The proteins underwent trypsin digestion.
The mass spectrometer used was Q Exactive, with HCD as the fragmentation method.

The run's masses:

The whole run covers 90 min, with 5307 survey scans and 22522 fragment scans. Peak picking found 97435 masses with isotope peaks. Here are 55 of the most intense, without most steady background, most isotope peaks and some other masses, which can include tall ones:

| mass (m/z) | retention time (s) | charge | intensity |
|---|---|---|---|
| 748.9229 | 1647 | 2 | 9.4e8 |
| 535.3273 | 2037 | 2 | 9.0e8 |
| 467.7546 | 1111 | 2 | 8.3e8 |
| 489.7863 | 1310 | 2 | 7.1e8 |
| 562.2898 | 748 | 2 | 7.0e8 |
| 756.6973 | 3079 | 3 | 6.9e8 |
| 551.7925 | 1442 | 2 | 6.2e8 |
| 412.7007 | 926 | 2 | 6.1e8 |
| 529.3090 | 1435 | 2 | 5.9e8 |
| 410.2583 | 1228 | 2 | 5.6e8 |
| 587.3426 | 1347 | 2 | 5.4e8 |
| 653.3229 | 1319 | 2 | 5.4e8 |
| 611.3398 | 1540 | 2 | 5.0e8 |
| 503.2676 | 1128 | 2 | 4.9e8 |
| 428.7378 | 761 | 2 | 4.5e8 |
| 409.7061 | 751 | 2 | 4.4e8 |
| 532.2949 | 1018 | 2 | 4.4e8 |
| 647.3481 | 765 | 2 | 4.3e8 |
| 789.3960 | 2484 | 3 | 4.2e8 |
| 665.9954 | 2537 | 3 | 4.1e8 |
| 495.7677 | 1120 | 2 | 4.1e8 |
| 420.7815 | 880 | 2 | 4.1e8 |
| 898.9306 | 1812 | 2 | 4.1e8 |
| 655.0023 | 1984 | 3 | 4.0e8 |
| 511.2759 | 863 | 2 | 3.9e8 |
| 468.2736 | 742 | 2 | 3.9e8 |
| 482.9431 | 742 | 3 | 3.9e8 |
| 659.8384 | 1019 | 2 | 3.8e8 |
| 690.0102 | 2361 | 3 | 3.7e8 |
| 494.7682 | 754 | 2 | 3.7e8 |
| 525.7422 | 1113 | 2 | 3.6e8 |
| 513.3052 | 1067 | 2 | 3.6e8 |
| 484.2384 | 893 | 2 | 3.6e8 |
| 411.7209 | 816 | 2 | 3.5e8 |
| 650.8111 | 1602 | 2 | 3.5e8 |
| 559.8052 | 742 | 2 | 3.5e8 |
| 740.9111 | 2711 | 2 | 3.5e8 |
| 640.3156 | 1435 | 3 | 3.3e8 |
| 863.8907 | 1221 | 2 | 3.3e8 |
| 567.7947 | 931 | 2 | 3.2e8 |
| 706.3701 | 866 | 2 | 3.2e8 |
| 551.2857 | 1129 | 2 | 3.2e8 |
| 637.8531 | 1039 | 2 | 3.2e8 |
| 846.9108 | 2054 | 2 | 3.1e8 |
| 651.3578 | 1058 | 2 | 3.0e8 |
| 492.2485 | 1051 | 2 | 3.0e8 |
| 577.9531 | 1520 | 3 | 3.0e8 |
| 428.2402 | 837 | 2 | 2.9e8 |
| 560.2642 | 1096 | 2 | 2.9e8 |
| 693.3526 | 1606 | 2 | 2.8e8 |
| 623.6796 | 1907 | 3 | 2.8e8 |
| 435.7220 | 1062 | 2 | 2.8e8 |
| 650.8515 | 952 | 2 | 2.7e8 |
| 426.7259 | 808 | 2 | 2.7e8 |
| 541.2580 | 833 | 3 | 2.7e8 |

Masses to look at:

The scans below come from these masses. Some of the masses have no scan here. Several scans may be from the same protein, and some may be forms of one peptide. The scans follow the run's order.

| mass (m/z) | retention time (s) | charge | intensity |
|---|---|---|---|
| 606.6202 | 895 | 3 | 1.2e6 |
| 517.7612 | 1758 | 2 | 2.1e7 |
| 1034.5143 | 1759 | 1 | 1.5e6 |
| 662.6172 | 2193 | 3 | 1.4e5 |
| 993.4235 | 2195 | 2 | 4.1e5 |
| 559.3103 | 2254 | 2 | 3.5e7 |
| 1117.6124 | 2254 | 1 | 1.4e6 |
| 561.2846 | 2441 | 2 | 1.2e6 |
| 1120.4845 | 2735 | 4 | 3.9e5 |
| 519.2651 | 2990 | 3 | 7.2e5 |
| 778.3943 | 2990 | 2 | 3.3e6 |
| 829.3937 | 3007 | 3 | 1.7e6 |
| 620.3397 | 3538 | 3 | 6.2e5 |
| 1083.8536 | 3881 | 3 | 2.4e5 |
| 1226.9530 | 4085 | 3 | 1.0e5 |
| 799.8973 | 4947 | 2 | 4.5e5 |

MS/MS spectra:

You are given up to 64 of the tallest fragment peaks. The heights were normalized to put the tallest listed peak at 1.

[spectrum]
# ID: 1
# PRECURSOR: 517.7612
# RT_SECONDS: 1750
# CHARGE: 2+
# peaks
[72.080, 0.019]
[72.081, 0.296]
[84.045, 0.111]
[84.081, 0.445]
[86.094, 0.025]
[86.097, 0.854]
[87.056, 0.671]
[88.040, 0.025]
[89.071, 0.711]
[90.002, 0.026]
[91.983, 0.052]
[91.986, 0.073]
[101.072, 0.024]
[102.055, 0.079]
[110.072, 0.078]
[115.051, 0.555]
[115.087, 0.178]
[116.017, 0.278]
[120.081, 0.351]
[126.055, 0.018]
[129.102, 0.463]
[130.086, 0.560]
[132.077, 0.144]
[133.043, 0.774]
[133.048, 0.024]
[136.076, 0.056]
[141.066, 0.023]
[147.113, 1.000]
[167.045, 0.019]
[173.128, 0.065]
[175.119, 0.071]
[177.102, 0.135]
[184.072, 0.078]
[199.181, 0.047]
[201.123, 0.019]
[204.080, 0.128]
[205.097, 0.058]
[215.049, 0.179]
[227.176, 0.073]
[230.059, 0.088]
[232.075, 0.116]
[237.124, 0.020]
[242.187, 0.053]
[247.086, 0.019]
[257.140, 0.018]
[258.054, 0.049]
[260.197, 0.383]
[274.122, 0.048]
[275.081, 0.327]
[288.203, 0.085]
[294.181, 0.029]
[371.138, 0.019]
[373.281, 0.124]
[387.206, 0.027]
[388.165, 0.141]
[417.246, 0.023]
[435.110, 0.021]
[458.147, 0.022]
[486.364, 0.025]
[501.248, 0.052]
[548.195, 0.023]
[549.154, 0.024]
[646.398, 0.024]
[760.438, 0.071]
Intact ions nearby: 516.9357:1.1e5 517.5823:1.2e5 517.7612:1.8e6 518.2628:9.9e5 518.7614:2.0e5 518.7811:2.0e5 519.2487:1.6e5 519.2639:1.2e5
Candidate sequences:
  [+43.0058]-AC[+57.0215]NC[+57.0215]LLLK | fairly high, 90%
Identified fragments: y1 (147.113), immonium L/I (86.097), immonium C(cam) (133.043), a1 (87.056), y1-NH3 (130.086), b1 (115.051), y1-H2O (129.102), immonium K-NH3 (84.081), y2 (260.197), b2 (275.081), int NC[+57.0215]L (388.165), y3 (373.281), int LL (227.176), y6 (760.438), y2-H2O (242.187), int NC[+57.0215]LL (501.248), int C[+57.0215]L (274.122), int LL-CO (199.181), int C[+57.0215]LL (387.206), y4 (486.364), y5 (646.398), b4 (549.154), int C[+57.0215]NC[+57.0215]L (548.195), int C[+57.0215]NC[+57.0215] (435.110), a2 (247.086)

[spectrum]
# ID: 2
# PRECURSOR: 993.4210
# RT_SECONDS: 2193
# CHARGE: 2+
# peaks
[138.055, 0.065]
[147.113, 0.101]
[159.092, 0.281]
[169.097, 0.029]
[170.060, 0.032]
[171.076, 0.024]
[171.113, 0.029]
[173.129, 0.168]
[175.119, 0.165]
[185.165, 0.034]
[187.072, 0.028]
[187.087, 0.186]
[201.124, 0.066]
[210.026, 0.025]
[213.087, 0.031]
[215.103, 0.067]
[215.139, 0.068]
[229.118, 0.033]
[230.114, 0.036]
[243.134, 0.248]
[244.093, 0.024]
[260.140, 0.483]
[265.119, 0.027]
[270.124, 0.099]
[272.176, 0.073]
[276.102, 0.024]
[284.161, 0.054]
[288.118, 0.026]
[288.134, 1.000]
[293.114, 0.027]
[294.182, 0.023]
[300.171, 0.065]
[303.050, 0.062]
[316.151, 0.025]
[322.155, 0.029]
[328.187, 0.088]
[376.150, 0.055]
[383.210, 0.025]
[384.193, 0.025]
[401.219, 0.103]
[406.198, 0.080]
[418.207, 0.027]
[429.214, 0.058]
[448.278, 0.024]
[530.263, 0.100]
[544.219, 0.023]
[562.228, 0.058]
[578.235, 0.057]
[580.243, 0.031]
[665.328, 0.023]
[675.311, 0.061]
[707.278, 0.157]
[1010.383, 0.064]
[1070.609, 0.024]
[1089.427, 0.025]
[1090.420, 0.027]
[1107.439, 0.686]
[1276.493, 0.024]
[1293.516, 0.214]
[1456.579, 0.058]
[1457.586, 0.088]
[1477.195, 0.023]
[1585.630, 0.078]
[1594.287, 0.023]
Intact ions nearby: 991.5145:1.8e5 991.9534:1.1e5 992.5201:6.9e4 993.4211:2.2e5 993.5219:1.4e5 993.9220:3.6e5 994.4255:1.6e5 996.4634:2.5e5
Candidate sequences:
  TWIEYWPTSDEC[+57.0215]NER | high, 98%
Identified fragments: b2 (288.134), y9 (1107.439), a2 (260.140), immonium W (159.092), int IE (243.134), y10 (1293.516), y1 (175.119), y5 (707.278), b3 (401.219), b4 (530.263), b2-H2O (270.124), y11 iso1 (1457.586), int IEY (406.198), y12 (1585.630), int WI-CO (272.176), int IE-CO (215.139), int WI (300.171), y8 (1010.383), b5-H2O (675.311), y11 (1456.579), int WIE (429.214), y4 (578.235), y9-NH3 (1090.420), int EY (293.114), y3 (418.207), int EY-CO (265.119), y9-H2O (1089.427), b3-H2O (383.210), y10-NH3 (1276.493), int NE (244.093)

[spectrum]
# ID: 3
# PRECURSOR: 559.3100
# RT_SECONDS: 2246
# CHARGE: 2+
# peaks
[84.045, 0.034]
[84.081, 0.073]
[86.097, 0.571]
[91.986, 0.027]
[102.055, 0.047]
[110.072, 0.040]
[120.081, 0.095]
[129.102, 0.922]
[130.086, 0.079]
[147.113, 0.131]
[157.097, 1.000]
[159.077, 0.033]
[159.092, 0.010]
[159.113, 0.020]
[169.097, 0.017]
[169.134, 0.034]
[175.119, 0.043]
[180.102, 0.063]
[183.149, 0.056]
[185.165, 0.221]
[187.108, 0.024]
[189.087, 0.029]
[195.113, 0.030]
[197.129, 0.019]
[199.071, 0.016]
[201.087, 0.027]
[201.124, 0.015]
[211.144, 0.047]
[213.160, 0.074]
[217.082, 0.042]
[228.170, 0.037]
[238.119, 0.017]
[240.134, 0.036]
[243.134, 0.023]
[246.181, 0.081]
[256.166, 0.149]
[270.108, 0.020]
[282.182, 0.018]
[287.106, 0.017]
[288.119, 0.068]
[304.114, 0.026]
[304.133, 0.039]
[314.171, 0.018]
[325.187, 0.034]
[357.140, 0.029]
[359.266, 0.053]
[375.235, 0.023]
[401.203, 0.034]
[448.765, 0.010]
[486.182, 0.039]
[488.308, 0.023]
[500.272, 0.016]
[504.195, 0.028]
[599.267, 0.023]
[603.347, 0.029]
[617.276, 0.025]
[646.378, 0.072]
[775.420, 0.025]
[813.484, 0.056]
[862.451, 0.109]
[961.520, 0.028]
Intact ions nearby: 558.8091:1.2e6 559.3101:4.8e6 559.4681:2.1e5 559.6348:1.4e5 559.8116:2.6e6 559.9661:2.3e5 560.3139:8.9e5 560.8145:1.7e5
Candidate sequences:
  [+43.0058]-LVSESAELVK | fairly high, 90%
Identified fragments: b1 (157.097), a1 (129.102), immonium L/I (86.097), int LV-CO (185.165), b2 (256.166), y1 (147.113), y8 (862.451), y2 (246.181), y1-NH3 (130.086), int LV (213.160), immonium K-NH3 (84.081), y6 (646.378), int ESA (288.119), y3 (359.266), immonium E (102.055), int SE (217.082), a2 (228.170), b3-H2O (325.187), int SAEL (401.203), immonium E-H2O (84.045), int SA (159.077), int SE-CO (189.087), y9 (961.520), int AE (201.087), int SES (304.114), y7 (775.420), int VS (187.108), int EL (243.134), y4 (488.308), int VS-CO (159.113), int ESA-H2O (270.108), int AEL (314.171), int VS-H2O (169.097), int SE-H2O (199.071)

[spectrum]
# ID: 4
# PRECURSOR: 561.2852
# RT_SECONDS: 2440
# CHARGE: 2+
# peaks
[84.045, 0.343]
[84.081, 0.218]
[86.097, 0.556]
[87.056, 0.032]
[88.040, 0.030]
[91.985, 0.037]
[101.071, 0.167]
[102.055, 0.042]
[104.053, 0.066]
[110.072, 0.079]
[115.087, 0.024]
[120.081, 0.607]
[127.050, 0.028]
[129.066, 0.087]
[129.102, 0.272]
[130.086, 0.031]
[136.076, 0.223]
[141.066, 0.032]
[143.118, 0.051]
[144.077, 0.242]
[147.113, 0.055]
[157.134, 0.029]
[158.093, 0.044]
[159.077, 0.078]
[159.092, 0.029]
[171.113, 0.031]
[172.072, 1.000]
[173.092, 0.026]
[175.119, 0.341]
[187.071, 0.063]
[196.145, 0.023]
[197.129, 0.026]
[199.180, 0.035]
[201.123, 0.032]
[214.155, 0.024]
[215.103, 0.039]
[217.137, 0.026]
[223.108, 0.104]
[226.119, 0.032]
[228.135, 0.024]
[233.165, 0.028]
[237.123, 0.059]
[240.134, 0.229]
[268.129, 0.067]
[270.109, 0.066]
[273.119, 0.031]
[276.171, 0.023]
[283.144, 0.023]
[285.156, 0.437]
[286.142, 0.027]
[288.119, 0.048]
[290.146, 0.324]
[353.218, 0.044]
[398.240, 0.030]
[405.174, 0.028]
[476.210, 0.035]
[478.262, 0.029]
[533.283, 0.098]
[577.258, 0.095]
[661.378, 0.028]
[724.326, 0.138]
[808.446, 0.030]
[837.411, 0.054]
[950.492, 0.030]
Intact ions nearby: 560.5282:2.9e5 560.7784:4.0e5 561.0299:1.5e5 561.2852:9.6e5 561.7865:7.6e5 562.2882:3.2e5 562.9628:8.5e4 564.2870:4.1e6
Candidate sequences:
  [+43.0058]-QLLFTADDR | fairly high, 90%
Identified fragments: b1 (172.072), immonium F (120.081), immonium L/I (86.097), b2 (285.156), immonium Q-NH3 (84.045), y1 (175.119), y2 (290.146), a1 (144.077), immonium Q (101.071), y6 (724.326), y5 (577.258), int AD-CO (159.077), b2-NH3 (268.129), int TAD-H2O (270.109), int AD (187.071), y7 (837.411), int TAD (288.119), y1-NH3 (158.093), y4 (476.210), y2-NH3 (273.119), immonium D (88.040), y8 (950.492), b3 (398.240), y3 (405.174), int TA (173.092)

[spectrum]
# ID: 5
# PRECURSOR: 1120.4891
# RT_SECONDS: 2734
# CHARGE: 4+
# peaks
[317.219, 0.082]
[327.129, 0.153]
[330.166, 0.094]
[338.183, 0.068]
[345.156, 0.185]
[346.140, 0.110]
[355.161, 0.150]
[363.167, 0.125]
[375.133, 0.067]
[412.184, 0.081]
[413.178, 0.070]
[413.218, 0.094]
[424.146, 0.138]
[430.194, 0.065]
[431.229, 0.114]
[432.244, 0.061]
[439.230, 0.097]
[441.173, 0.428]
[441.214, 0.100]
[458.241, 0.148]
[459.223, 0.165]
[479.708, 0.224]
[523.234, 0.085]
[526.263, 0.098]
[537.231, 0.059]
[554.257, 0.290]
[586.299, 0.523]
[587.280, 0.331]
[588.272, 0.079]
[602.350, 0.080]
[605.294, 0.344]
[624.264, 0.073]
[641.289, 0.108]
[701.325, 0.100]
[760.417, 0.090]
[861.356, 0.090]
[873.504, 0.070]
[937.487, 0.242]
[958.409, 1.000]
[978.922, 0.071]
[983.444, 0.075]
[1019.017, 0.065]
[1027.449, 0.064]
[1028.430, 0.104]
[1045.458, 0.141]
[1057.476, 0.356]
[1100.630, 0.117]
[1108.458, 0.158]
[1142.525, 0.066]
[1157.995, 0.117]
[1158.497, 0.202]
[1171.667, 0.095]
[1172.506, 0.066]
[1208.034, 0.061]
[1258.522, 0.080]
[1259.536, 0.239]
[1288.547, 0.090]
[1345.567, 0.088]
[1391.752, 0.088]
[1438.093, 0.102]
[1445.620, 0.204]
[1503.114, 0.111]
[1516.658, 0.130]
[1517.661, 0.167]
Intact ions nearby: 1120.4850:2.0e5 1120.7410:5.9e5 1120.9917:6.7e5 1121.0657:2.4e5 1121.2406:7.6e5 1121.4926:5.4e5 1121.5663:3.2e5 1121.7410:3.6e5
Candidate sequences:
  QFSLEPDNNISGGVEGEDC[+57.0215]VVM[+15.9949]ESNTHAWSDVPC[+57.0215]DFTYR selected as M+1 | medium, 70%
  QFSLEPDNNISGGVEGEDC[+57.0215]VVM[+15.9949]ESN[+0.9840]THAWSDVPC[+57.0215]DFTYR | very low, 15%
Identified fragments, taking the likeliest candidate: y7 (958.409), y4 (586.299), int PDNN (441.173), y8 (1057.476), b5 (605.294), b5-H2O (587.280), int PDNNI (554.257), y10 (1259.536), y7²⁺ (479.708), y11 (1445.620), b3-H2O (345.156), y12 iso1 (1517.661), b4-NH3 (459.223), int PDN (327.129), b4-H2O (458.241), b9 (1045.458), y12 (1516.658), b3 (363.167), b3-NH3 (346.140), int PDNNIS (641.289), b9-NH3 (1028.430), y5 (701.325), y3 (439.230), int SLE (330.166), y6 (861.356), int FTY (412.184), b5-NH3 (588.272), y2 (338.183), int DC[+57.0215]V (375.133), y9 (1172.506), b9-H2O (1027.449)

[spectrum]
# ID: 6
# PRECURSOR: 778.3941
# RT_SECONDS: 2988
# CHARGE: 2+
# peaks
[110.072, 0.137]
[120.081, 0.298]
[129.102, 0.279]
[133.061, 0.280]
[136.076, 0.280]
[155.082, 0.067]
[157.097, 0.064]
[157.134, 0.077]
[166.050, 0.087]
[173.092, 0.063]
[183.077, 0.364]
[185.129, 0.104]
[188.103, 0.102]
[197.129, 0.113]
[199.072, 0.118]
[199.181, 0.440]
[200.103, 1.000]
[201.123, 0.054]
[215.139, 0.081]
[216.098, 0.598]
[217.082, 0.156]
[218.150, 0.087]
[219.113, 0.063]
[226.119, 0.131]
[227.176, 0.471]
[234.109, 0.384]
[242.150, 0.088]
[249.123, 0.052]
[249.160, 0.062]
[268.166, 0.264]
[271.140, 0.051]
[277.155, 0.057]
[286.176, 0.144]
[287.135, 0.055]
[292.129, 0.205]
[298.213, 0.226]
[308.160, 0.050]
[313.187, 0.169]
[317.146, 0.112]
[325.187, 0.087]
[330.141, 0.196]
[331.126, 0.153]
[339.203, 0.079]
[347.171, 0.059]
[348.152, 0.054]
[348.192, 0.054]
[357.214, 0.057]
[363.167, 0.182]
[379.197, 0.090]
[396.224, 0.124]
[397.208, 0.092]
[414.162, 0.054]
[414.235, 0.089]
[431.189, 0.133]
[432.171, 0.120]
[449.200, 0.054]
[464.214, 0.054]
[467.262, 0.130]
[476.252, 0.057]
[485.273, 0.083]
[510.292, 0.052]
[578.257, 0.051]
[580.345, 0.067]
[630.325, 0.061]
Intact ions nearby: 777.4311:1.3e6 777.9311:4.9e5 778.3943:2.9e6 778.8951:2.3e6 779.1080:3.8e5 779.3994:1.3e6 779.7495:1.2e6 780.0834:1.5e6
Candidate sequences:
  AQLTALYQAFTNTN | high, 99%
Identified fragments: b2 (200.103), y2-H2O (216.098), y2 (234.109), b2-NH3 (183.077), immonium F (120.081), y1 (133.061), immonium Y (136.076), int LTA-H2O (268.166), int YQ (292.129), y3-H2O (330.141), int YQA (363.167), b3 (313.187), y2-NH3 (217.082), y3-NH3 (331.126), int LTA (286.176), y4-H2O (431.189), b5-H2O (467.262), b4-H2O (396.224), y4-NH3 (432.171), int LT-H2O (197.129), int TNT (317.146), int AL (185.129), b4-NH3 (397.208), b4 (414.235), int QL (242.150), b5 (485.273), int LT (215.139), int AL-CO (157.134), int TA-H2O (155.082), b6-H2O (580.345), int TA (173.092), int AF (219.113), int LY-CO (249.160), int QAF (347.171), int ALYQ (476.252), int LY (277.155), int ALY (348.192), y4 (449.200), y3 (348.152), int FTNT (464.214), int FT (249.123), y5-H2O (578.257)

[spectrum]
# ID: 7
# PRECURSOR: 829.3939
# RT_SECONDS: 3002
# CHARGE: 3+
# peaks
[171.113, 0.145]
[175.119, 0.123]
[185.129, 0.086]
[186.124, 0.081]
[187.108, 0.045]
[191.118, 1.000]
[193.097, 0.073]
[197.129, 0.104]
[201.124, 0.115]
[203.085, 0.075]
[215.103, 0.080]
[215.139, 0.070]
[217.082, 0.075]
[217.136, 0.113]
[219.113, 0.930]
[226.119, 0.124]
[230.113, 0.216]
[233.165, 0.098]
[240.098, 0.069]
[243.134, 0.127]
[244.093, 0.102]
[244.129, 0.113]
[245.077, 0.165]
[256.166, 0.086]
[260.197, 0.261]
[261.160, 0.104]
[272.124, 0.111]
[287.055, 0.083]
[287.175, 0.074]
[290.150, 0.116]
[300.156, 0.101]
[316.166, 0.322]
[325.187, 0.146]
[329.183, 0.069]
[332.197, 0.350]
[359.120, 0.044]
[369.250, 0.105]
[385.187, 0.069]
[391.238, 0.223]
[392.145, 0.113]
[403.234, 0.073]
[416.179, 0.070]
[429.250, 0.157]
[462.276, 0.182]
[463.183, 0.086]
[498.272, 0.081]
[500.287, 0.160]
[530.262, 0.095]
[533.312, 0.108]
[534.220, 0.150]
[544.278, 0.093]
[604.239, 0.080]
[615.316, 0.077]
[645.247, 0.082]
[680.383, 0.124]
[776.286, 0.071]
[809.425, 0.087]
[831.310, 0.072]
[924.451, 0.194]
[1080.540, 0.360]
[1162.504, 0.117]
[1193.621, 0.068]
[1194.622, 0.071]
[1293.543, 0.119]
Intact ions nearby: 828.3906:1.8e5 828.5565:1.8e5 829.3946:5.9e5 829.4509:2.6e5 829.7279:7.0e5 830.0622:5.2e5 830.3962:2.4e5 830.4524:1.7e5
Candidate sequences:
  AFLADGDKDGDGMIGVDEFAAMIK | high, 99%
Identified fragments: a2 (191.118), b2 (219.113), y10 (1080.540), b3 (332.197), y2 (260.197), y3 (391.238), y8 (924.451), y4 (462.276), int DE (245.077), int IG (171.113), y6 (680.383), b13 (1293.543), b12 (1162.504), int FAA (290.150), int DEF (392.145), int DK (244.129), int GVD (272.124), y5 (533.312), int FL (261.160), int ADG (244.093), int LAD (300.156), int FL-CO (233.165), y7 (809.425), int LA (185.129), int DEFA (463.183), int VD (215.103), int AM (203.085), int DE-CO (217.082), b4 (403.234), y11 iso1 (1194.622), int DGDK (416.179), y11 (1193.621), int VD-CO (187.108), int ADGD (359.120)

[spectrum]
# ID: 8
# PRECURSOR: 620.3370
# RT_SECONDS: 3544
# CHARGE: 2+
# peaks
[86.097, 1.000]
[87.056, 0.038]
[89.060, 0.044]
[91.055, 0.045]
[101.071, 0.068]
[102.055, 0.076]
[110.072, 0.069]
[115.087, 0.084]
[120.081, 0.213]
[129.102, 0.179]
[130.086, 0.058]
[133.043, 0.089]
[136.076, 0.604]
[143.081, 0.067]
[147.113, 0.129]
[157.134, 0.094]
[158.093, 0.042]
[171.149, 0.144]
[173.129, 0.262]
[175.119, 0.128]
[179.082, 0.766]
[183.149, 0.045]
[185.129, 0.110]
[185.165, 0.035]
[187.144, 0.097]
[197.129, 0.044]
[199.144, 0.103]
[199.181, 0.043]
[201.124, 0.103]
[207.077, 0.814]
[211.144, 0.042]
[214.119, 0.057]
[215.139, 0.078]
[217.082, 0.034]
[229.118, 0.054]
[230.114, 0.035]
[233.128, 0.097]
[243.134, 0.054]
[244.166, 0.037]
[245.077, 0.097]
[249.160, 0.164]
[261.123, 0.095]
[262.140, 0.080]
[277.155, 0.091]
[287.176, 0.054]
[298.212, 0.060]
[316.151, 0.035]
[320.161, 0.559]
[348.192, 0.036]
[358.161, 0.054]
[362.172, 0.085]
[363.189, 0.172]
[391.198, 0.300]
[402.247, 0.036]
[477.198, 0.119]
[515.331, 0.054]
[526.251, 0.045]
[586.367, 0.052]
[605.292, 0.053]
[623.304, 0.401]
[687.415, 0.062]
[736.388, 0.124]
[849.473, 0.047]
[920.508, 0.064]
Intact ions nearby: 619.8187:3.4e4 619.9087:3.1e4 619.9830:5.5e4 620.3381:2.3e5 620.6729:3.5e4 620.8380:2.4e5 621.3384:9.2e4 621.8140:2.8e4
Candidate sequences:
  GVYAIIGLYDR | very low, 35%
Identified fragments: immonium L/I (86.097), immonium Y (136.076), b3 (320.161), y5 (623.304), b4 (391.198), a2 (129.102), y1 (175.119), y6 (736.388), y8 (920.508), y5-H2O (605.292), y7 (849.473), y1-NH3 (158.093)

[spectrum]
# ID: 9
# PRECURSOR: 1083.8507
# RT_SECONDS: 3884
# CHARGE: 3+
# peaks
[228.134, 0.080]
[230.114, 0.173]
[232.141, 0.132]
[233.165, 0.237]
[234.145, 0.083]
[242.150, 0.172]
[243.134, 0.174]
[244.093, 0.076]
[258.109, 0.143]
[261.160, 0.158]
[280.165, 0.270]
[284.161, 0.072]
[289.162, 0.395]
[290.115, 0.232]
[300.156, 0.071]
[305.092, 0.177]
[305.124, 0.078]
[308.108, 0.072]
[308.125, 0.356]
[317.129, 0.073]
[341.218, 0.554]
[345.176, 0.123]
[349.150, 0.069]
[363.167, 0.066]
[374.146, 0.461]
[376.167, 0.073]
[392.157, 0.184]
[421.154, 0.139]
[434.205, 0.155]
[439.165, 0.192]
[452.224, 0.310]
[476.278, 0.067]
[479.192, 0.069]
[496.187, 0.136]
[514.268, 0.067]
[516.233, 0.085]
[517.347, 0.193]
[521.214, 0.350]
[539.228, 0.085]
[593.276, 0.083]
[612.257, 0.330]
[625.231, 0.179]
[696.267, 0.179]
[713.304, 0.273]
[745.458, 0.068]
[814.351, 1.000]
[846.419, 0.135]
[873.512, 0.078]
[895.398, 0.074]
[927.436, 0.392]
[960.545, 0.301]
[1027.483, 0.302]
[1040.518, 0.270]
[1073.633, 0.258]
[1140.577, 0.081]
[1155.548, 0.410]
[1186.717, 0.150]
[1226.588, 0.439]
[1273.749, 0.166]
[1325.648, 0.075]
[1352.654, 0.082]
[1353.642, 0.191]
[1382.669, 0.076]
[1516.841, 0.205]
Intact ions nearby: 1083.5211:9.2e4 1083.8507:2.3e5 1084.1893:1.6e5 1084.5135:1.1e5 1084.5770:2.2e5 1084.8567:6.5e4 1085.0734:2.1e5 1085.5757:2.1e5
Candidate sequences:
  IFC[+57.0215]TAGPVSPVTFLESC[+57.0215]GVADLITTC[+57.0215]YGGR selected as M+1 | fairly high, 90%
Identified fragments: y7 (814.351), y11 (1226.588), y10 (1155.548), y3 (289.162), y8 (927.436), y5 (612.257), y4 (452.224), y6 (713.304), y9 (1040.518), a2 (233.165), int SC[+57.0215]G (305.092), int TAG (230.114), b2 (261.160), b8 (846.419), y2 (232.141), b5 (593.276), int GVA (228.134), y13 (1382.669), y12 (1325.648), int C[+57.0215]GV (317.129), int PVS (284.161), int ADL (300.156)

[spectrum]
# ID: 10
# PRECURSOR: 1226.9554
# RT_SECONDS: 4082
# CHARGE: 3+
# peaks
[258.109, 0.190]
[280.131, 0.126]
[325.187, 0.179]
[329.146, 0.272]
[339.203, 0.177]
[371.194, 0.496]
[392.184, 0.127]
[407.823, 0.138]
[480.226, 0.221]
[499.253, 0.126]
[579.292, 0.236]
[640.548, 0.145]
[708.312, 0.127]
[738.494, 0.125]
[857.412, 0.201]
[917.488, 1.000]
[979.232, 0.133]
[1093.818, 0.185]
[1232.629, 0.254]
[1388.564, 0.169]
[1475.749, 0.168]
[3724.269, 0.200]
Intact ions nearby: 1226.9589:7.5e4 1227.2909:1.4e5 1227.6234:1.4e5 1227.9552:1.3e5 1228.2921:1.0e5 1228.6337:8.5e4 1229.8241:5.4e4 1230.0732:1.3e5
Candidate sequences:
  QELQEALTSMGLGSLFSSPNLSGVSEVPLQVSSMR | low, 60%
Identified fragments: y8 (917.488), b3 (371.194), int QEA (329.146), y11 (1232.629), y5 (579.292), y4 (480.226), b2 (258.109), int PNL (325.187), int PLQ (339.203), y14 (1475.749), b4 (499.253)

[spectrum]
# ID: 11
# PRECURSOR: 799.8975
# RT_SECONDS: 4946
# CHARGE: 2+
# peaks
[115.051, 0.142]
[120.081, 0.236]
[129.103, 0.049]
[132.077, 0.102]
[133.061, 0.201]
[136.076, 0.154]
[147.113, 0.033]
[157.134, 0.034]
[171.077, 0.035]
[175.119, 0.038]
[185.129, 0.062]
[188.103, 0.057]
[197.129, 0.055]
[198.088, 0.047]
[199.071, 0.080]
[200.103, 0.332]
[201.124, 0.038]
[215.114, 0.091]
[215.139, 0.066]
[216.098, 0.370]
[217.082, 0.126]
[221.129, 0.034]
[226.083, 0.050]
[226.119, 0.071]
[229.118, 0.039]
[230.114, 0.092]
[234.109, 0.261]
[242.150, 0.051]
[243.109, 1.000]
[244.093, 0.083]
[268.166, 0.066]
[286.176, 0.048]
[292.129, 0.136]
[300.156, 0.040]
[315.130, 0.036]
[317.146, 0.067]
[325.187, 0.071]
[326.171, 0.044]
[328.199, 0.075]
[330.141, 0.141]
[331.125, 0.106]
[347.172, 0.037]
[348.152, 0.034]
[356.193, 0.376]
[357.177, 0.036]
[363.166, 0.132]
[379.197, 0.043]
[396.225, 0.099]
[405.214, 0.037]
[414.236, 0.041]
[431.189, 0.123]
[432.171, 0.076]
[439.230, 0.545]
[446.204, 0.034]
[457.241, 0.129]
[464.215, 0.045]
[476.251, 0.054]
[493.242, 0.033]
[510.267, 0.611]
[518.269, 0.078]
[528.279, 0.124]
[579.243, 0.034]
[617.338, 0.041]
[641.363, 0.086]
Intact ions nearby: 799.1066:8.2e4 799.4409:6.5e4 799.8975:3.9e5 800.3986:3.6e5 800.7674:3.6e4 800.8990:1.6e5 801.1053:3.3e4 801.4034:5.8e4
Against scan 6, this peptide measures about 43.01 Da heavier. Recurring here: scan 6's y1, y2 and y3. Shifted by that mass: that scan's b2 to 243.109, b3 to 356.193, b4 to 457.241, b5 to 528.279.
Candidate sequences:
  [+43.0058]-AQLTALYQAFTNTN | fairly high, 90%
Identified fragments: b2 (243.109), b5-H2O (510.267), b4-H2O (439.230), b3 (356.193), y2-H2O (216.098), int QA (200.103), y2 (234.109), immonium F (120.081), y1 (133.061), immonium Y (136.076), b1 (115.051), y3-H2O (330.141), int YQ (292.129), int YQA (363.166), b4 (457.241), y2-NH3 (217.082), b5 (528.279), y4-H2O (431.189), y3-NH3 (331.125), a2 (215.114), b6 (641.363), y4-NH3 (432.171), a3 (328.199), int TNT (317.146), int LTA-H2O (268.166), int LT (215.139), int AL (185.129), int LT-H2O (197.129), int ALYQ (476.251), int QL (242.150), b2-NH3 (226.083), int LTA (286.176), int FTNT (464.215), int QLTA (414.236), int QAF (347.172), int LYQ (405.214), int AL-CO (157.134), y5-NH3 (579.243), y3 (348.152)

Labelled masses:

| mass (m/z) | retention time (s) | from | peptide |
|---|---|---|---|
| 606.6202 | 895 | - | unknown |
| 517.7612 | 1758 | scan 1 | [+43.0058]-AC[+57.0215]NC[+57.0215]LLLK |
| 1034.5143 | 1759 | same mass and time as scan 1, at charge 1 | [+43.0058]-AC[+57.0215]NC[+57.0215]LLLK |
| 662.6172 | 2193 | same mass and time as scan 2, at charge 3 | TWIEYWPTSDEC[+57.0215]NER |
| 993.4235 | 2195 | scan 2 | TWIEYWPTSDEC[+57.0215]NER |
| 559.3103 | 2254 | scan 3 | [+43.0058]-LVSESAELVK |
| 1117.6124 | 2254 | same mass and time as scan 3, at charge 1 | [+43.0058]-LVSESAELVK |
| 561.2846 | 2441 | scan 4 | [+43.0058]-QLLFTADDR |
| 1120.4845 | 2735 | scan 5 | QFSLEPDNNISGGVEGEDC[+57.0215]VVM[+15.9949]ESNTHAWSDVPC[+57.0215]DFTYR selected as M+1 (uncertain) |
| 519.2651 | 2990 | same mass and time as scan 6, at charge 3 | AQLTALYQAFTNTN |
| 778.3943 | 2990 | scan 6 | AQLTALYQAFTNTN |
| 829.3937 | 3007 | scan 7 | AFLADGDKDGDGMIGVDEFAAMIK |
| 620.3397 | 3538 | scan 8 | GVYAIIGLYDR (only a guess) |
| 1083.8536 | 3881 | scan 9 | IFC[+57.0215]TAGPVSPVTFLESC[+57.0215]GVADLITTC[+57.0215]YGGR selected as M+1 |
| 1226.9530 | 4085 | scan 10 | QELQEALTSMGLGSLFSSPNLSGVSEVPLQVSSMR (uncertain) |
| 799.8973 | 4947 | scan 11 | [+43.0058]-AQLTALYQAFTNTN |